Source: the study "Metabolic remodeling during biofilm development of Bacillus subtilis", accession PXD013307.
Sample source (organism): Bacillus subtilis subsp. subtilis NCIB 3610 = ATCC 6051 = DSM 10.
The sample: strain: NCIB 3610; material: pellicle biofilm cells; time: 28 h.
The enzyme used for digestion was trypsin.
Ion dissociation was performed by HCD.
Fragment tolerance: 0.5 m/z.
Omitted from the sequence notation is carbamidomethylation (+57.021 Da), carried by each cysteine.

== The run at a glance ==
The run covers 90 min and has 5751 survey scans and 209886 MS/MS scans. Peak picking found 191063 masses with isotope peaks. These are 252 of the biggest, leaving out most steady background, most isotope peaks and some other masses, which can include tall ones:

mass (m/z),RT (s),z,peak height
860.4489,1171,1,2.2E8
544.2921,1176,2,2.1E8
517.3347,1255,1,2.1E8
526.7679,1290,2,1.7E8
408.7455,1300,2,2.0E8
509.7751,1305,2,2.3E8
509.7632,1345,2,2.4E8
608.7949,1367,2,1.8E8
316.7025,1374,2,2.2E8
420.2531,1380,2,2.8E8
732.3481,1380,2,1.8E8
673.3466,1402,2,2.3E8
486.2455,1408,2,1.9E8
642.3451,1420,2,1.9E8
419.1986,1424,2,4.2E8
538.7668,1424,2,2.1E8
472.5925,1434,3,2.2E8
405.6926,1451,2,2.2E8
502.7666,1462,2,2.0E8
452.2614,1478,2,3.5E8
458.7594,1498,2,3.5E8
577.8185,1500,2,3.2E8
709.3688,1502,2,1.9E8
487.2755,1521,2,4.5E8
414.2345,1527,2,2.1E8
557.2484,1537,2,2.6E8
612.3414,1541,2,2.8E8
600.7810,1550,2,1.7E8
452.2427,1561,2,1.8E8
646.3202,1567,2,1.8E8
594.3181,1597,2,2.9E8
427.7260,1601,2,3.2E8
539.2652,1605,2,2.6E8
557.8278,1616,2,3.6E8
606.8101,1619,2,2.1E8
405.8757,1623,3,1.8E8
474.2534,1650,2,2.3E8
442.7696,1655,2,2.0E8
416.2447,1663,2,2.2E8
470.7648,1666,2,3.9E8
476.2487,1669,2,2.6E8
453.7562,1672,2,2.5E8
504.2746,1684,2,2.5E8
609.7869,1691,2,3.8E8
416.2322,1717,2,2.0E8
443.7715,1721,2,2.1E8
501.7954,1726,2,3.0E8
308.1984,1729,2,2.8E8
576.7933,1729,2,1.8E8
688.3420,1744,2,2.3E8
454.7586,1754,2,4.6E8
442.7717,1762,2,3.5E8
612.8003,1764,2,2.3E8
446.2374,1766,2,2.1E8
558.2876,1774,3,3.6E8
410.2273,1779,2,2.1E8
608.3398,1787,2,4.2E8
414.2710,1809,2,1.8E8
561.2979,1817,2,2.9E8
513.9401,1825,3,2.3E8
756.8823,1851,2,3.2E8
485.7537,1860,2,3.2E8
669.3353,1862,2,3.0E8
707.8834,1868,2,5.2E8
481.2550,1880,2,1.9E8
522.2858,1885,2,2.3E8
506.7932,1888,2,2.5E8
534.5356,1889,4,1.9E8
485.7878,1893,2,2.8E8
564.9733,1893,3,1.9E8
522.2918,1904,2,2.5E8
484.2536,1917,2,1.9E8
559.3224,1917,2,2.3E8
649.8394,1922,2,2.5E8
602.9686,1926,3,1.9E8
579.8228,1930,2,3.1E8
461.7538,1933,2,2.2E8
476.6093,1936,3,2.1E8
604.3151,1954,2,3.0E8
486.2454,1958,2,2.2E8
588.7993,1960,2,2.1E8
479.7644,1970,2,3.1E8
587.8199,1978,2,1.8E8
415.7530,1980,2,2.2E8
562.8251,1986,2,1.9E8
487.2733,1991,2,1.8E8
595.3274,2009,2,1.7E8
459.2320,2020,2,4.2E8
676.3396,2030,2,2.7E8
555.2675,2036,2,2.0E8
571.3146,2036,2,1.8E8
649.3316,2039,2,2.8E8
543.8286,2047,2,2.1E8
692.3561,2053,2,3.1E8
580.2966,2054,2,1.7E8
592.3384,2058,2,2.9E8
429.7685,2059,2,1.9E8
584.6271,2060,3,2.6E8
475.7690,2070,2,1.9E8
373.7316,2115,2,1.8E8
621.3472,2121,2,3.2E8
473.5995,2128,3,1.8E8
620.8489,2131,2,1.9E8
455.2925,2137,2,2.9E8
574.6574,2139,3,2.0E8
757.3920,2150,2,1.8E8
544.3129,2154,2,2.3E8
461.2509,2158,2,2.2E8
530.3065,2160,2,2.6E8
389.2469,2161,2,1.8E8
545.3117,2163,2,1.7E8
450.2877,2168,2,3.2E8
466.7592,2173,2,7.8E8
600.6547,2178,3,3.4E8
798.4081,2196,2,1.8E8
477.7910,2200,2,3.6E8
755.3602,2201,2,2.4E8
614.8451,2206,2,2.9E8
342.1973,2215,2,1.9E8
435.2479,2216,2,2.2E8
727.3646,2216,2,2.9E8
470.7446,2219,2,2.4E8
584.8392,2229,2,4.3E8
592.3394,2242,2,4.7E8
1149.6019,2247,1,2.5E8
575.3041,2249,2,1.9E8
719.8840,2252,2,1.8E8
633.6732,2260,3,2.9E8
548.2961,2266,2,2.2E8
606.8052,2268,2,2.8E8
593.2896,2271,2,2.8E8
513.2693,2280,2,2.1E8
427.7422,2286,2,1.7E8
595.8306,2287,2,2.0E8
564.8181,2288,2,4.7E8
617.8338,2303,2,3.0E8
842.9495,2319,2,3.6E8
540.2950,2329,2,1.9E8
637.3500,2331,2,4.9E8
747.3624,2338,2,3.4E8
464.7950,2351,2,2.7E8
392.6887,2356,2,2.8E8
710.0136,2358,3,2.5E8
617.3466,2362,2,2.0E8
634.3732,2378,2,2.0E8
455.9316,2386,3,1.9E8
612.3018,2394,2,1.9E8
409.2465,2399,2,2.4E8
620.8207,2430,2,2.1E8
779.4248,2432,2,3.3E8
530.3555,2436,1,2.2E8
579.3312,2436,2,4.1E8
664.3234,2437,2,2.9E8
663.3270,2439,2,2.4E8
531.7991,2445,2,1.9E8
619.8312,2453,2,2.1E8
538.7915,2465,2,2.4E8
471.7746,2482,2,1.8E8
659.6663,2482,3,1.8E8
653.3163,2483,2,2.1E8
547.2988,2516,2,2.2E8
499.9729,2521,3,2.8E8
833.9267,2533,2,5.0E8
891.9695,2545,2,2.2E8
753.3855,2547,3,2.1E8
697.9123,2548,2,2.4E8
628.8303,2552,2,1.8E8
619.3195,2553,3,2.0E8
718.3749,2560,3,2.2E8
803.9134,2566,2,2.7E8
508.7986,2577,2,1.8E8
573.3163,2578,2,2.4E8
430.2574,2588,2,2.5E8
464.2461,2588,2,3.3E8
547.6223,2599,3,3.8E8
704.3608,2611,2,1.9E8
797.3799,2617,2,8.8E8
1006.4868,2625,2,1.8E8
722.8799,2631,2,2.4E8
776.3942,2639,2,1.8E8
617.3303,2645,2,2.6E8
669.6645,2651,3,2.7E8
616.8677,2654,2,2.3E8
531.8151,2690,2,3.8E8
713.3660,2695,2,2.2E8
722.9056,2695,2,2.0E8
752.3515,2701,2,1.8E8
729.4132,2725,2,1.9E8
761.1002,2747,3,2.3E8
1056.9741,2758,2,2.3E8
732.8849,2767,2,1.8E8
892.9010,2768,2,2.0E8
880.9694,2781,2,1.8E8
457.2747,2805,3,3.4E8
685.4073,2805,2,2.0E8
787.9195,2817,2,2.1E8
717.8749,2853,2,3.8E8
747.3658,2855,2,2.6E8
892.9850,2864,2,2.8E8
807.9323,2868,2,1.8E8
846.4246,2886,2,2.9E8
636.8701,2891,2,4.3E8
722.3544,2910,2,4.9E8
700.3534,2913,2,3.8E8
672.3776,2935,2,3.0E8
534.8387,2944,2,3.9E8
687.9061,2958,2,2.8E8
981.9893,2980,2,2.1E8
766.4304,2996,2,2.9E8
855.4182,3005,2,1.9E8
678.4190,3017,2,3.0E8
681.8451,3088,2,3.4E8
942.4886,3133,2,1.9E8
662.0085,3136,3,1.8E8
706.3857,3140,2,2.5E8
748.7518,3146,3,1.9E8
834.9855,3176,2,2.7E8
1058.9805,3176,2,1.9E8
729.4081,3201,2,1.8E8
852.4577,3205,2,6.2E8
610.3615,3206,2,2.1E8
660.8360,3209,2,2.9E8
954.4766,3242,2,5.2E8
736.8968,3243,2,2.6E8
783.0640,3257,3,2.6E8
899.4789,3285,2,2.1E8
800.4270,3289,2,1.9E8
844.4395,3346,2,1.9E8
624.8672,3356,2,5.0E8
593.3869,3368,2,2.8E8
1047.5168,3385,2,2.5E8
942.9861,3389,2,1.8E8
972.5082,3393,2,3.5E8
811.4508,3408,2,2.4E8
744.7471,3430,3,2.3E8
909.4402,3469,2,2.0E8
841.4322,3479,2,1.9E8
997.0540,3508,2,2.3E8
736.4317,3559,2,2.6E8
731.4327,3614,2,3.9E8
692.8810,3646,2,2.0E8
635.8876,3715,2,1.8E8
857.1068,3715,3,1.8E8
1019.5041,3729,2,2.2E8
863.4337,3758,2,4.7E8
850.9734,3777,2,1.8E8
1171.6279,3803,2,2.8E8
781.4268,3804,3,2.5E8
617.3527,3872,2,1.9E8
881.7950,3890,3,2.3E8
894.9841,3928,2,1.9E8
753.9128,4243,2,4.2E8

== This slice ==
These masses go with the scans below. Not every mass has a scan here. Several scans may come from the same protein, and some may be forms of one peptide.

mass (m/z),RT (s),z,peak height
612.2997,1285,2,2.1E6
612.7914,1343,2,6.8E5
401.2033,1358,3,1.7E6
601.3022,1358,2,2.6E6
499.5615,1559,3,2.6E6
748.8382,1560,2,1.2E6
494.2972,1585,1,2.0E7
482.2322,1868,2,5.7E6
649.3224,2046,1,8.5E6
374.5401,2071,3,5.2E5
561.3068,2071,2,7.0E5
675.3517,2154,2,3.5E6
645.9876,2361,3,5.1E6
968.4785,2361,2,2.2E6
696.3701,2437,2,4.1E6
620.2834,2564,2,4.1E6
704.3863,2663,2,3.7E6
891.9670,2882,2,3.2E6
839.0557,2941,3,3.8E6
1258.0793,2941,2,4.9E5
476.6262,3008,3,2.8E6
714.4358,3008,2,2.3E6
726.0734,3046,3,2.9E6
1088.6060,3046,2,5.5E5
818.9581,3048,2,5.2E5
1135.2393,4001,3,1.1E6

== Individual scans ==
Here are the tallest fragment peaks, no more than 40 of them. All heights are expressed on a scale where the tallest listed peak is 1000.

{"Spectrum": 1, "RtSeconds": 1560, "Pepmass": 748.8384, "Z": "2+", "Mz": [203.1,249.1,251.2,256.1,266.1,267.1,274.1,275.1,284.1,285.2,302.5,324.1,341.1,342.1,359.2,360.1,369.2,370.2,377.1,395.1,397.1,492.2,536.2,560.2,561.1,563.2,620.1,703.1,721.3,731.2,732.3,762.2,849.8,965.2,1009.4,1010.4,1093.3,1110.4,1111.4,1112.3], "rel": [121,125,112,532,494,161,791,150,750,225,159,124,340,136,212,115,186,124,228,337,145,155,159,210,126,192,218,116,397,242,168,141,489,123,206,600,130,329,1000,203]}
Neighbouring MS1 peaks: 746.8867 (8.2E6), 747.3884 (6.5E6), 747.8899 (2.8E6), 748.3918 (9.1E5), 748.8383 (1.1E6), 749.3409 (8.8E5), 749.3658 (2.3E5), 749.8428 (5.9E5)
Interpretation: ADSITCSSDYLHK, probability 0.99
Fragment annotation:
  256.1 b3-18
  266.1 y2-18
  274.1 b3
  284.1 y2
  359.2 a4
  369.2 b4-18
  397.1 y3
  560.2 y4
  762.2 y6
  1009.4 y8
  1093.3 y9-17
  1110.4 y9

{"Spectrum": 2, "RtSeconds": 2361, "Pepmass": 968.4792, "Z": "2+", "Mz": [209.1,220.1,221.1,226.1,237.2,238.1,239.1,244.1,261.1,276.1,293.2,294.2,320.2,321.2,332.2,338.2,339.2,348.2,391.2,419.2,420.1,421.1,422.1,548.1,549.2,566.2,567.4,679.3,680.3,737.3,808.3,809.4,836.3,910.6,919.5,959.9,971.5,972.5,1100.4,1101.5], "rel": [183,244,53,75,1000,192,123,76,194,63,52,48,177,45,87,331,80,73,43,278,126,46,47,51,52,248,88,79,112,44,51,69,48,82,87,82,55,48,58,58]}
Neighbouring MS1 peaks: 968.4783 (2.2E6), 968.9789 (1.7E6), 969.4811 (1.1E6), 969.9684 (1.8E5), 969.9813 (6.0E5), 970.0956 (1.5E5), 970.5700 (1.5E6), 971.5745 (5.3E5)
Interpretation: VHTVENGVEYELFSANK, probability 0.99
Fragment annotation:
  209.1 a2
  220.1 b2-17
  237.2 b2
  244.1 y2-17
  261.1 y2
  320.2 b3-18
  332.2 y3
  338.2 b3
  419.2 y4 or b4-18
  566.2 y5 or b5
  679.3 y6
  680.3 b6
  737.3 b7
  808.3 y7
  836.3 b8
  971.5 y8

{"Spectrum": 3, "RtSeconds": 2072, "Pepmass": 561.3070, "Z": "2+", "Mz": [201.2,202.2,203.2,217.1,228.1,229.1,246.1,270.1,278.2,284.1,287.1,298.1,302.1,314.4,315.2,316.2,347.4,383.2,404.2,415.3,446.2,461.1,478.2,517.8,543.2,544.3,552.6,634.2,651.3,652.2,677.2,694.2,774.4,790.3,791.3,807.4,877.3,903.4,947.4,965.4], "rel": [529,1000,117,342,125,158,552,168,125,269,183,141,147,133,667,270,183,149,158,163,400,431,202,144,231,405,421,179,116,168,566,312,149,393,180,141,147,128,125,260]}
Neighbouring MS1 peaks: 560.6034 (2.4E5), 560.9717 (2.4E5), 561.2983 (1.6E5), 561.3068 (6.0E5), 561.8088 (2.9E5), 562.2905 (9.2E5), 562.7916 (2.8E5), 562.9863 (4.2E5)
Interpretation: SNLLSEFRR, probability 0.99
Fragment annotation:
  202.2 b2
  287.1 a3
  298.1 b3-17
  315.2 b3
  404.2 y6^2
  478.2 y3
  517.8 y8^2
  552.6 precursor-18^2
  694.2 y5
  774.4 b7-17
  807.4 y6
  903.4 y7-17
  947.4 b8

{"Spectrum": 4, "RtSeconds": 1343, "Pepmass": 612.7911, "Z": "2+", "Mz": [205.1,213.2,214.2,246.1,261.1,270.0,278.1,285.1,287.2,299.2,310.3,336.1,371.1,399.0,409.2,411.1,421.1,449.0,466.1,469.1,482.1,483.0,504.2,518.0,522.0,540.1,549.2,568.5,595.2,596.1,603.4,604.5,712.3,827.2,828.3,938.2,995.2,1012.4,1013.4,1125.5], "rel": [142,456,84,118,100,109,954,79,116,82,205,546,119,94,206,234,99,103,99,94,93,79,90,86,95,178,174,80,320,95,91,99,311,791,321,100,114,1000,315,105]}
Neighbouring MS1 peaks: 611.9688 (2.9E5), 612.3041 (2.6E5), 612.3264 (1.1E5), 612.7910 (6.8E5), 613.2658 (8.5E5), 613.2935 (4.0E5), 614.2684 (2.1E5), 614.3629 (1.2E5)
Interpretation: VLGQN[Deamidated]GDETYK, probability 0.98
Fragment annotation:
  213.2 b2
  270.0 b3
  310.3 y2
  411.1 y3
  540.1 y4
  712.3 y6
  827.2 y7
  828.3 y7 13C
  1012.4 y9
  1013.4 y9 13C
  1125.5 y10

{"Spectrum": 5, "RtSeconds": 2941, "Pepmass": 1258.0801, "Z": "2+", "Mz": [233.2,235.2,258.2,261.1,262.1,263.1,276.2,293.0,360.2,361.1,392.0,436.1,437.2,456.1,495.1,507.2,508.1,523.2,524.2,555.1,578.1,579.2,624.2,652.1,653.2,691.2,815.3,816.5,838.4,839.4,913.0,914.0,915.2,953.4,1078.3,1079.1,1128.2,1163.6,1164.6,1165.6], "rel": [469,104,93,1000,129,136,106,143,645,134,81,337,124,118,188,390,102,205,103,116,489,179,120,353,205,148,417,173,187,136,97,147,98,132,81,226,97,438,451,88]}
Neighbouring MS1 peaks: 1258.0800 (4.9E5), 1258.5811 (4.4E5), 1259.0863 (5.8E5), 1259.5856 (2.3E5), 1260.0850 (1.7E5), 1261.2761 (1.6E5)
Interpretation: PYVYEYVEGDHPIDFIAACEK, probability 0.99
Fragment annotation:
  233.2 a2
  258.2 y2-18
  261.1 b2
  276.2 y2
  360.2 b3
  361.1 b3 13C
  436.1 y3
  437.2 y3 13C
  495.1 a4
  507.2 y4
  508.1 y4 13C
  523.2 b4
  578.1 y5
  579.2 y5 13C
  624.2 a5
  652.1 b5
  815.3 b6
  838.4 y7
  913.0 b15^2
  953.4 y8
  1128.2 y19^2
  1163.6 y10

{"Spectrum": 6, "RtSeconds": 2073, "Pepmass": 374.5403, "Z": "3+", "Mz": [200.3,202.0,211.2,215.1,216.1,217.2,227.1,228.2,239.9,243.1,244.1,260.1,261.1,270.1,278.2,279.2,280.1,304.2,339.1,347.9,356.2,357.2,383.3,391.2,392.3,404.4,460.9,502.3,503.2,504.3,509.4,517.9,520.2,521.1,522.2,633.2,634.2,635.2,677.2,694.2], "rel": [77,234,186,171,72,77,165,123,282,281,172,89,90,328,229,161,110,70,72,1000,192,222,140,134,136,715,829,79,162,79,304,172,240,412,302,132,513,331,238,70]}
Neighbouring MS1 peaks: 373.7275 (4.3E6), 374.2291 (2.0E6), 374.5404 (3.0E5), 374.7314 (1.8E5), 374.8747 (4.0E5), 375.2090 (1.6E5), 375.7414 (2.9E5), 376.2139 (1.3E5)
The same neutral mass as scan 3, at another charge and at about the same time. The peaks in common include scan 3's b2, y5, y6^2 and y8^2.
Interpretation: SNLLSEFRR, probability 0.99
Fragment annotation:
  202.0 b2
  215.1 b4^2
  239.9 y3^2
  270.1 y6^3
  304.2 y4^2
  347.9 y5^2
  404.4 y6^2
  460.9 y7^2
  517.9 y8^2
  694.2 y5

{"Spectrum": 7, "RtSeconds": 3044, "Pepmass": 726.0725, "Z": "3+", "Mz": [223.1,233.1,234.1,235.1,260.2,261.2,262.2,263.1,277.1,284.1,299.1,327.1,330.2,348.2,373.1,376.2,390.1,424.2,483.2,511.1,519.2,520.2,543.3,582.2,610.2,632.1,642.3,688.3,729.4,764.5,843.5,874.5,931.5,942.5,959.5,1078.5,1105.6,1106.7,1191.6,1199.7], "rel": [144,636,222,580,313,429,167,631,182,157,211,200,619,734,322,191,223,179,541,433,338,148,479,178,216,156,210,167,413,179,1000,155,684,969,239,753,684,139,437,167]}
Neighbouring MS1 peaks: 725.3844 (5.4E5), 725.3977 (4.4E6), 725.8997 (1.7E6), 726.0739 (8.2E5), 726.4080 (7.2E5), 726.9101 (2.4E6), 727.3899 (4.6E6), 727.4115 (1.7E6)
Interpretation: LFEFLAAGKPVVGTNLPSTSK, probability 0.90
Fragment annotation:
  233.1 a2
  260.2 y5^2
  261.2 b2
  390.1 b3
  424.2 y8^2
  519.2 y5
  520.2 y5 13C
  632.1 y6 or b5-18
  959.5 b9-18
  1199.7 y12

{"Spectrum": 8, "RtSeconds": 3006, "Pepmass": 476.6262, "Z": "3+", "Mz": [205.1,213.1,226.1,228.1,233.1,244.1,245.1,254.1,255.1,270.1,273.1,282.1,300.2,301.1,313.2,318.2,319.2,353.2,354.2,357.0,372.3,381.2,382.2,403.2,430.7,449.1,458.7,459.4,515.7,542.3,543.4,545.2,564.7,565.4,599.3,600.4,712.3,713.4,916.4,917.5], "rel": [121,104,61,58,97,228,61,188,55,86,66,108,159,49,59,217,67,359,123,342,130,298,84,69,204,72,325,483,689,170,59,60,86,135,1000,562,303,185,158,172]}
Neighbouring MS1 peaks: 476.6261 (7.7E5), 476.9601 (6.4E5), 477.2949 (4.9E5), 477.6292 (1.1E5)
Interpretation: EGIVLGFIGGIKPK, probability 0.99
Fragment annotation:
  226.1 y2-18
  244.1 y2
  282.1 b3-18
  300.2 b3
  357.0 y7^2
  372.3 y3
  381.2 b4-18
  382.2 b4-18 13C
  430.7 y8^2
  458.7 y9^2
  515.7 y10^2
  542.3 y5
  543.4 y5 13C
  564.7 y11^2
  599.3 y6
  712.3 y7
  916.4 y9

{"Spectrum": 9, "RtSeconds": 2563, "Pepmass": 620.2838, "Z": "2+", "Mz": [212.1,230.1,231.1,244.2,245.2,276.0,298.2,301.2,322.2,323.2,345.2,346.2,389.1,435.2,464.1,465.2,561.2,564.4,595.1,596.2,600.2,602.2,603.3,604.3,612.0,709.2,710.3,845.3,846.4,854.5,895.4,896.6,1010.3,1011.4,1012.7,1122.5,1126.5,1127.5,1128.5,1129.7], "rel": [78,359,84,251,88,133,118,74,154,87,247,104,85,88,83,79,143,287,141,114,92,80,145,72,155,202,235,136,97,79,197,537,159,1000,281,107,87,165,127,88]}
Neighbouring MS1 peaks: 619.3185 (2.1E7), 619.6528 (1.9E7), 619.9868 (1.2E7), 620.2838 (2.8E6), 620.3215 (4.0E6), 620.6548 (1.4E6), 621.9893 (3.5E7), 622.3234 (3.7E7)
Interpretation: TQDWNCLFR, probability 0.95
Fragment annotation:
  212.1 b2-18
  230.1 b2
  298.2 y4^2
  322.2 y2
  345.2 b3
  435.2 y3
  595.1 y4
  709.2 y5
  895.4 y6
  1010.3 y7

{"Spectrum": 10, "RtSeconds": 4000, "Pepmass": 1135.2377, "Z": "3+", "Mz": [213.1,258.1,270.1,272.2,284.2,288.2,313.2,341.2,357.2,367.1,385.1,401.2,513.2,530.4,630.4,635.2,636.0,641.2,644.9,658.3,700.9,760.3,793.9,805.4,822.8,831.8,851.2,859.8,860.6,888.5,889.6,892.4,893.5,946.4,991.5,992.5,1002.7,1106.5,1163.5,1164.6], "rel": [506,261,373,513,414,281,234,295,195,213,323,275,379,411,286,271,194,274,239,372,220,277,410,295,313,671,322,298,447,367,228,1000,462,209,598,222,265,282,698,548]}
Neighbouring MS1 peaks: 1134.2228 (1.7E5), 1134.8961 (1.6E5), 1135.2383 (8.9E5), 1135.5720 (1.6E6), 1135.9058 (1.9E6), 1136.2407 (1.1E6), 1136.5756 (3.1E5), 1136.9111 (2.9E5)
Interpretation: EAALQKPDWTFLWVGPDATNGDVSFQELLR, probability 0.99
Fragment annotation:
  270.1 y2-18
  272.2 b3
  288.2 y2
  357.2 a4
  367.1 b4-18
  385.1 b4
  401.2 y3
  513.2 b5
  530.4 y4
  641.2 b6
  658.3 y5
  700.9 b12^2
  793.9 b13^2
  805.4 y6
  831.8 y15^2
  859.8 y16^2
  892.4 y7
  893.5 y7 13C
  991.5 y8
  992.5 y8 13C
  1002.7 y18^2
  1106.5 y9
  1163.5 y10
  1164.6 y10 13C

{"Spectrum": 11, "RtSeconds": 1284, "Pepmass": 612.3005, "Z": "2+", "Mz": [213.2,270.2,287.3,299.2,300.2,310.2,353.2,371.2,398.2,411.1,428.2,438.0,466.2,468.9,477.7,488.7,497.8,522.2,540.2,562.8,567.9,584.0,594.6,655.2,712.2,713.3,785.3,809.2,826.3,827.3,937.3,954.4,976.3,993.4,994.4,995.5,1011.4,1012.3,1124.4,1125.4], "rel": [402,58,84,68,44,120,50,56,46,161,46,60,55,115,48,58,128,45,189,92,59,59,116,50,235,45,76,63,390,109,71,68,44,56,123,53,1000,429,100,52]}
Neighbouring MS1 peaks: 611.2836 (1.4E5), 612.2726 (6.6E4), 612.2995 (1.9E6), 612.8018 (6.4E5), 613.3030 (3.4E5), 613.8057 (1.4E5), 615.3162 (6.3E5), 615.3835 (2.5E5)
Against scan 4, the neutral mass is about 0.98 Da lighter. Shared peaks include that scan's b2, b3, y2, y3, y4 and y6.
Interpretation: VLGQNGDETYK, probability 0.99
Fragment annotation:
  213.2 b2
  270.2 b3
  310.2 y2
  398.2 b4
  411.1 y3
  468.9 y8-18^2
  477.7 y8^2
  522.2 y4-18
  540.2 y4
  562.8 y10^2
  655.2 y5
  712.2 y6
  713.3 y6 13C
  785.3 a8
  809.2 y7-17
  826.3 y7
  827.3 y7 13C
  937.3 y8-17
  954.4 y8
  993.4 y9-18
  994.4 y9-17
  995.5 y9-17 13C
  1011.4 y9
  1012.3 y9 13C
  1124.4 y10
  1125.4 y10 13C

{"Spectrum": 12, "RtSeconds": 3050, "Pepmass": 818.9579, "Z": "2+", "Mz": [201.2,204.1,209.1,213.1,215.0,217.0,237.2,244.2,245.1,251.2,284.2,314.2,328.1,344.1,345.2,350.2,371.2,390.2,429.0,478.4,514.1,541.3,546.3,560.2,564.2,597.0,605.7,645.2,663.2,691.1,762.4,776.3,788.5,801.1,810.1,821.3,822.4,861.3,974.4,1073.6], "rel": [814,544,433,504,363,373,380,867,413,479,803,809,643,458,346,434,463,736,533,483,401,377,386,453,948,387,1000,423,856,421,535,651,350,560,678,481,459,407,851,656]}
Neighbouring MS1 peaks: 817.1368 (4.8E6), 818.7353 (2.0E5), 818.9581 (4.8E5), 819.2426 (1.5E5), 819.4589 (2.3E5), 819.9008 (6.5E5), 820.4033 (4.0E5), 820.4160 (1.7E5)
Interpretation: EAIIHVIVATAEWGK, probability 0.99
Fragment annotation:
  201.2 b2
  204.1 y2
  314.2 b3
  390.2 y3
  546.3 b5-18
  564.2 b5
  663.2 b6
  691.1 y6
  762.4 y7
  776.3 b7
  810.1 precursor-18^2
  861.3 y8
  974.4 y9
  1073.6 y10

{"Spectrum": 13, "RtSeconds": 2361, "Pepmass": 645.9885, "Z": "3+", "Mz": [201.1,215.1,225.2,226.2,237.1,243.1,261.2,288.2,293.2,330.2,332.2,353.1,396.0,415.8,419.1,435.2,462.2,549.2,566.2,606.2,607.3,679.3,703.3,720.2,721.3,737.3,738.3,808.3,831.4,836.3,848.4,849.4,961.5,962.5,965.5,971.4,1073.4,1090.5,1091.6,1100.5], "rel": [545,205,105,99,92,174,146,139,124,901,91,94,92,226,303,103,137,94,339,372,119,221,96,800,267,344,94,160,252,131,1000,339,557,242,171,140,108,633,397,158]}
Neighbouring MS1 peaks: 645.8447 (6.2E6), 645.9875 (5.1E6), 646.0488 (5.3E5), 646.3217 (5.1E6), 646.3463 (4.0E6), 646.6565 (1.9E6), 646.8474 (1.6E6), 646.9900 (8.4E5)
The same neutral mass as scan 2, at another charge and at about the same time. Recurring here: scan 2's b2, b7, b8, y2, y3, y6, y7 and y8.
Interpretation: VHTVENGVEYELFSANK, probability 0.99
Fragment annotation:
  237.1 b2
  243.1 y2-18
  261.2 y2
  332.2 y3
  419.1 y4
  549.2 y5-17 or b5-17
  566.2 y5 or b5
  679.3 y6
  720.2 b7-17
  721.3 b7-17 13C
  737.3 b7
  738.3 b7 13C
  808.3 y7
  836.3 b8
  965.5 b9
  971.4 y8
  1100.5 y9

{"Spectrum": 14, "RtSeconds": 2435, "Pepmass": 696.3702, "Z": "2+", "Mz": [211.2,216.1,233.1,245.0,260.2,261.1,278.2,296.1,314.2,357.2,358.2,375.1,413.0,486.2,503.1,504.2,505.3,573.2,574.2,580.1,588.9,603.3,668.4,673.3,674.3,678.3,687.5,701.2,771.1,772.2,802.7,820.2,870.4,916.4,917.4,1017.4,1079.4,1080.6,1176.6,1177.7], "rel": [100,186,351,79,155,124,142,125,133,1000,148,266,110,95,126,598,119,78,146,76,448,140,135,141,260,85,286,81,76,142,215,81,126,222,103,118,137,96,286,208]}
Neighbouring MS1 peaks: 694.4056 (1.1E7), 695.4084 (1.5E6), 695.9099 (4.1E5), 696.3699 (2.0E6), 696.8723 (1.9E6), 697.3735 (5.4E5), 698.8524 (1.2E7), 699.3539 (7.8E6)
Interpretation: QSPYNQAVFPLK, probability 0.99
Fragment annotation:
  216.1 b2
  260.2 y2
  296.1 b3-17
  357.2 y3
  358.2 y3 13C
  486.2 y4-18
  504.2 y4
  505.3 y4 13C
  573.2 b5-17
  588.9 y10^2
  603.3 y5
  674.3 y6
  687.5 precursor-18^2
  701.2 b6-17
  771.1 b7-18
  772.2 b7-17
  870.4 b8-18
  916.4 y8
  917.4 y8 13C
  1017.4 b9-18
  1079.4 y9
  1176.6 y10
  1177.7 y10 13C

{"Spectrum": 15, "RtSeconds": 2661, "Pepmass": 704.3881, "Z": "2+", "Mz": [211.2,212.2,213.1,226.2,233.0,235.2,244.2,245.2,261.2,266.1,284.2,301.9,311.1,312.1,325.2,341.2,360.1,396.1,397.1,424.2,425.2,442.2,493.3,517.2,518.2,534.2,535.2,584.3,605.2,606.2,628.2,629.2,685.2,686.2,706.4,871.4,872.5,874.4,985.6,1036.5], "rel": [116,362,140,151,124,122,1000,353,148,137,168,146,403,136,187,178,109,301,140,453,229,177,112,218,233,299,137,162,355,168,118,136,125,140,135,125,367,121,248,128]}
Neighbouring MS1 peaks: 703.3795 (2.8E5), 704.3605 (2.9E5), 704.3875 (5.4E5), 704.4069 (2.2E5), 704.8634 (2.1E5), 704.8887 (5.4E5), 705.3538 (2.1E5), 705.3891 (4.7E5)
Interpretation: LPNVIWTGPADPK, probability 0.99
Fragment annotation:
  211.2 b2
  226.2 y2-18
  244.2 y2
  325.2 b3
  341.2 y3-18
  424.2 b4
  584.3 y6
  685.2 y7
  706.4 b6-17
  871.4 y8

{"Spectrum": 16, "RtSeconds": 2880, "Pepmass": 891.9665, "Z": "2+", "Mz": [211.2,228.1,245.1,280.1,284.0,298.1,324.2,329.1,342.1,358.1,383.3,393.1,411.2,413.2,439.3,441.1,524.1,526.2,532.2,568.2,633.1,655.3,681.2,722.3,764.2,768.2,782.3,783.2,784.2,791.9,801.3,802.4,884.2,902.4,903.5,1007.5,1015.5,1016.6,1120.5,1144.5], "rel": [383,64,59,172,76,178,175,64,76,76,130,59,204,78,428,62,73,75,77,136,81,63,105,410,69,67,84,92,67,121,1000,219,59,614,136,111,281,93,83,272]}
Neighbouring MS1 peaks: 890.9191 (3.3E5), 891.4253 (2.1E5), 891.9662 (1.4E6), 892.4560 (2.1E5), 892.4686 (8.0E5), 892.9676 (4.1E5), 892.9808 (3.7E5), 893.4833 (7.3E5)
Interpretation: LSPLLDELTPASANGER, probability 0.99
Fragment annotation:
  280.1 b3-18
  298.1 b3
  383.3 a4
  393.1 b4-18
  411.2 b4
  633.1 y6
  768.2 b7
  783.2 y8-18 or y15-18^2
  791.9 y15^2
  801.3 y8
  802.4 y8 13C
  902.4 y9
  903.5 y9 13C
  1015.5 y10
  1016.6 y10 13C
  1144.5 y11

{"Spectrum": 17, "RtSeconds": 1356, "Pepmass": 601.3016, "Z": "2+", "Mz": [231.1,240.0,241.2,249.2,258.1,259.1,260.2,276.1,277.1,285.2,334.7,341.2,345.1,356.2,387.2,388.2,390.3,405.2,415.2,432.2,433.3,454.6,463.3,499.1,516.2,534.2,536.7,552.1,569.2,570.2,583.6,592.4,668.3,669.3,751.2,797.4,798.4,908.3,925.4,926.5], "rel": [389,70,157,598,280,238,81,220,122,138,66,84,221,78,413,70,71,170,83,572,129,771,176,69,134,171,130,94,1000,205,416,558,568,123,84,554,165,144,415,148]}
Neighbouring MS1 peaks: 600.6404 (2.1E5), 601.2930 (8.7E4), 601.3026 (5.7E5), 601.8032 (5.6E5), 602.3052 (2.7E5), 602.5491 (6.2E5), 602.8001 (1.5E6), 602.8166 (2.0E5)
Interpretation: EFQEVHSGIR, probability 0.99
Fragment annotation:
  249.2 a2
  276.1 y5-18^2
  285.2 y5^2
  334.7 y6^2
  345.1 y3
  387.2 b3-18
  390.3 y7-18^2
  405.2 b3
  415.2 y4-17
  432.2 y4
  433.3 y4 13C
  463.3 y8^2
  516.2 b4-18
  534.2 b4
  536.7 y9^2
  569.2 y5
  570.2 y5 13C
  592.4 precursor-18^2
  668.3 y6
  669.3 y6 13C
  797.4 y7
  798.4 y7 13C
  925.4 y8
  926.5 y8 13C

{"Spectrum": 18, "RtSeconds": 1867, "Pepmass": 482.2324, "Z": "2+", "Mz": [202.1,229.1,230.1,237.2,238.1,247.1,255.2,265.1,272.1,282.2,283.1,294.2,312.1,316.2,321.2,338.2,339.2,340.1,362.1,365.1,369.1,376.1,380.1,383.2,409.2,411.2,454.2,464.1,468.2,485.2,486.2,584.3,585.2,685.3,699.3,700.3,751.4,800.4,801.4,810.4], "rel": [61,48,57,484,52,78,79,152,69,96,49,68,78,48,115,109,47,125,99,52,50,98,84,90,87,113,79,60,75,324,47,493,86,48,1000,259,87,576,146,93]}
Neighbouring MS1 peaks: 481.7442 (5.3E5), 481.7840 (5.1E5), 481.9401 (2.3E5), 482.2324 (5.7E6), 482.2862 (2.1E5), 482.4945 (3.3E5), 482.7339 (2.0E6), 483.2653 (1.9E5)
Interpretation: YTDVFYR, probability 0.99
Fragment annotation:
  237.2 a2
  247.1 b2-18
  265.1 b2
  321.2 y2-17
  338.2 y2
  362.1 b3-18
  380.1 b3
  468.2 y3-17
  485.2 y3
  486.2 y3 13C
  584.3 y4
  585.2 y4 13C
  699.3 y5
  700.3 y5 13C
  800.4 y6
  801.4 y6 13C

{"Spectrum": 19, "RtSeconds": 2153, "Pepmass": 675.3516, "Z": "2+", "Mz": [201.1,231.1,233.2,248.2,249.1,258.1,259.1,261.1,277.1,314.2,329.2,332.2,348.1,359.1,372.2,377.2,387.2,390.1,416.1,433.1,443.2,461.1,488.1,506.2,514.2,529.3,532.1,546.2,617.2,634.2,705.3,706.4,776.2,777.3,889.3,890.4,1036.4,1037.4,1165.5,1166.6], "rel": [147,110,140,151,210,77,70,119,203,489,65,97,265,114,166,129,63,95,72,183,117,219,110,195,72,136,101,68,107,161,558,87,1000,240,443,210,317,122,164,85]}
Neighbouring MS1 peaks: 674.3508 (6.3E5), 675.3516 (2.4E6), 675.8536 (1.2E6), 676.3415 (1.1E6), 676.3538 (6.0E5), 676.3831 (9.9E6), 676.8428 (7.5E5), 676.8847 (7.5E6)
Interpretation: LAEFLAAQEETK, probability 0.99
Fragment annotation:
  231.1 y2-17
  248.2 y2
  314.2 b3
  359.1 y3-18
  377.2 y3
  433.1 a4
  443.2 b4-18
  461.1 b4
  488.1 y4-18
  506.2 y4
  546.2 a5
  617.2 y5-17
  634.2 y5
  705.3 y6
  706.4 y6 13C
  776.2 y7
  777.3 y7 13C
  889.3 y8
  890.4 y8 13C
  1036.4 y9
  1037.4 y9 13C
  1165.5 y10
  1166.6 y10 13C

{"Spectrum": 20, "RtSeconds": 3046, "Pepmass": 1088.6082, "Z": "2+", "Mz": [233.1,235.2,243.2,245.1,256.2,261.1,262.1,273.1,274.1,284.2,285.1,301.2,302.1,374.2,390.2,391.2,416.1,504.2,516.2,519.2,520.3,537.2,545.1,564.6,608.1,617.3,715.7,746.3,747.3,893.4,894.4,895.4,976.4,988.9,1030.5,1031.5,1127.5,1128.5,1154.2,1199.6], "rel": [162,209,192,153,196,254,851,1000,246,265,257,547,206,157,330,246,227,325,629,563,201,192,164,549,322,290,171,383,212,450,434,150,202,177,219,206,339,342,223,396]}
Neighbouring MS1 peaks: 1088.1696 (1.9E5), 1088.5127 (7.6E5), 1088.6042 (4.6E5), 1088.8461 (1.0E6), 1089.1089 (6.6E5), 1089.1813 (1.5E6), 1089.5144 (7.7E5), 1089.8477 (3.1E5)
The same neutral mass as scan 7, at another charge and at about the same time. The peaks in common include that scan's b2, b3, y5 and y12.
Interpretation: LFEFLAAGKPVVGTNLPSTSK, probability 0.90
Fragment annotation:
  233.1 a2
  243.2 b2-18
  261.1 b2
  390.2 b3
  519.2 y5
  520.3 y5 13C
  537.2 b4
  746.3 y7
  747.3 y7 13C
  1199.6 y12

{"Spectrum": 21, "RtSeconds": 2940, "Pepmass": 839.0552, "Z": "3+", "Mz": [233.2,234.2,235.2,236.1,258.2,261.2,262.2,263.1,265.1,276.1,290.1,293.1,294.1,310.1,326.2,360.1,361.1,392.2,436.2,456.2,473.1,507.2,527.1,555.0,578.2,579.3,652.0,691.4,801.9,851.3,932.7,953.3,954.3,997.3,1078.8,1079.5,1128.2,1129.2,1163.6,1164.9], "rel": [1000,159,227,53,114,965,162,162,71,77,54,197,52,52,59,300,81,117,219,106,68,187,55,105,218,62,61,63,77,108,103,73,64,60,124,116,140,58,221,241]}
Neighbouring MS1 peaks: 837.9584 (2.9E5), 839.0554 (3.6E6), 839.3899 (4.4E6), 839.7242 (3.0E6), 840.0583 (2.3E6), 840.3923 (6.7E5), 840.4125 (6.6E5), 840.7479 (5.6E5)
Same neutral mass as scan 5, at another charge and at about the same time. Shared peaks include scan 5's b3, y2, y3, y4, y5, y8, y10 and y19^2.
Interpretation: PYVYEYVEGDHPIDFIAACEK, probability 0.99
Fragment annotation:
  233.2 a2
  258.2 y2-18
  261.2 b2
  276.1 y2
  290.1 y5^2
  360.1 b3
  361.1 b3 13C
  436.2 y3
  507.2 y4
  578.2 y5
  579.3 y5 13C
  691.4 y6
  851.3 y15^2
  932.7 y16^2
  953.3 y8
  997.3 y17^2
  1078.8 y18^2
  1128.2 y19^2
  1163.6 y10

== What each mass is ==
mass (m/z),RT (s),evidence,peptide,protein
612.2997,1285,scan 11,VLGQNGDETYK,tuaH
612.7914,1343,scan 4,VLGQN[Deamidated]GDETYK,tuaH
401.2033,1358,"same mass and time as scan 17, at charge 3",EFQEVHSGIR,tuaH
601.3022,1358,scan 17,EFQEVHSGIR,tuaH
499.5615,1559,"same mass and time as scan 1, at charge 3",ADSITCSSDYLHK,tuaH
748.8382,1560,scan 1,ADSITCSSDYLHK,tuaH
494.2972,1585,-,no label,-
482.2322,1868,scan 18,YTDVFYR,tuaH
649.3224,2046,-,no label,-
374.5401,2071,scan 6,SNLLSEFRR,tuaH
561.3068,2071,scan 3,SNLLSEFRR,tuaH
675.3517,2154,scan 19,LAEFLAAQEETK,tuaH
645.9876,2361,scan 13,VHTVENGVEYELFSANK,tuaH
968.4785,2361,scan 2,VHTVENGVEYELFSANK,tuaH
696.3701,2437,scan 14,QSPYNQAVFPLK,tuaH
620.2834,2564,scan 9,TQDWNCLFR,tuaH
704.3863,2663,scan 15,LPNVIWTGPADPK,tuaH
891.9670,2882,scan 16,LSPLLDELTPASANGER,tuaH
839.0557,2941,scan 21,PYVYEYVEGDHPIDFIAACEK,tuaH
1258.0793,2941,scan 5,PYVYEYVEGDHPIDFIAACEK,tuaH
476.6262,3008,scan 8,EGIVLGFIGGIKPK,tuaH
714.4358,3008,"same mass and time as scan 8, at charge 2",EGIVLGFIGGIKPK,tuaH
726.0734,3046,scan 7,LFEFLAAGKPVVGTNLPSTSK,tuaH
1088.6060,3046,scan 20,LFEFLAAGKPVVGTNLPSTSK,tuaH
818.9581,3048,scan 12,EAIIHVIVATAEWGK,tuaH
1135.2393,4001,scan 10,EAALQKPDWTFLWVGPDATNGDVSFQELLR,tuaH

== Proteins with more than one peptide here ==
- Scans 1, 2, 3, 4, 5, 6, 7, 8, 9, 10, 11, 12, 13, 14, 15, 16, 17, 18, 19, 20 and 21: 16 peptides of Putative teichuronic acid biosynthesis glycosyltransferase TuaH (tuaH, O32267). These scans cover residues 5-19, 29-40, 55-64, 82-88, 91-107, 145-153, 167-179, 192-208, 220-233, 241-283, 301-333, 337-368 and 377-385 of its 397 residues.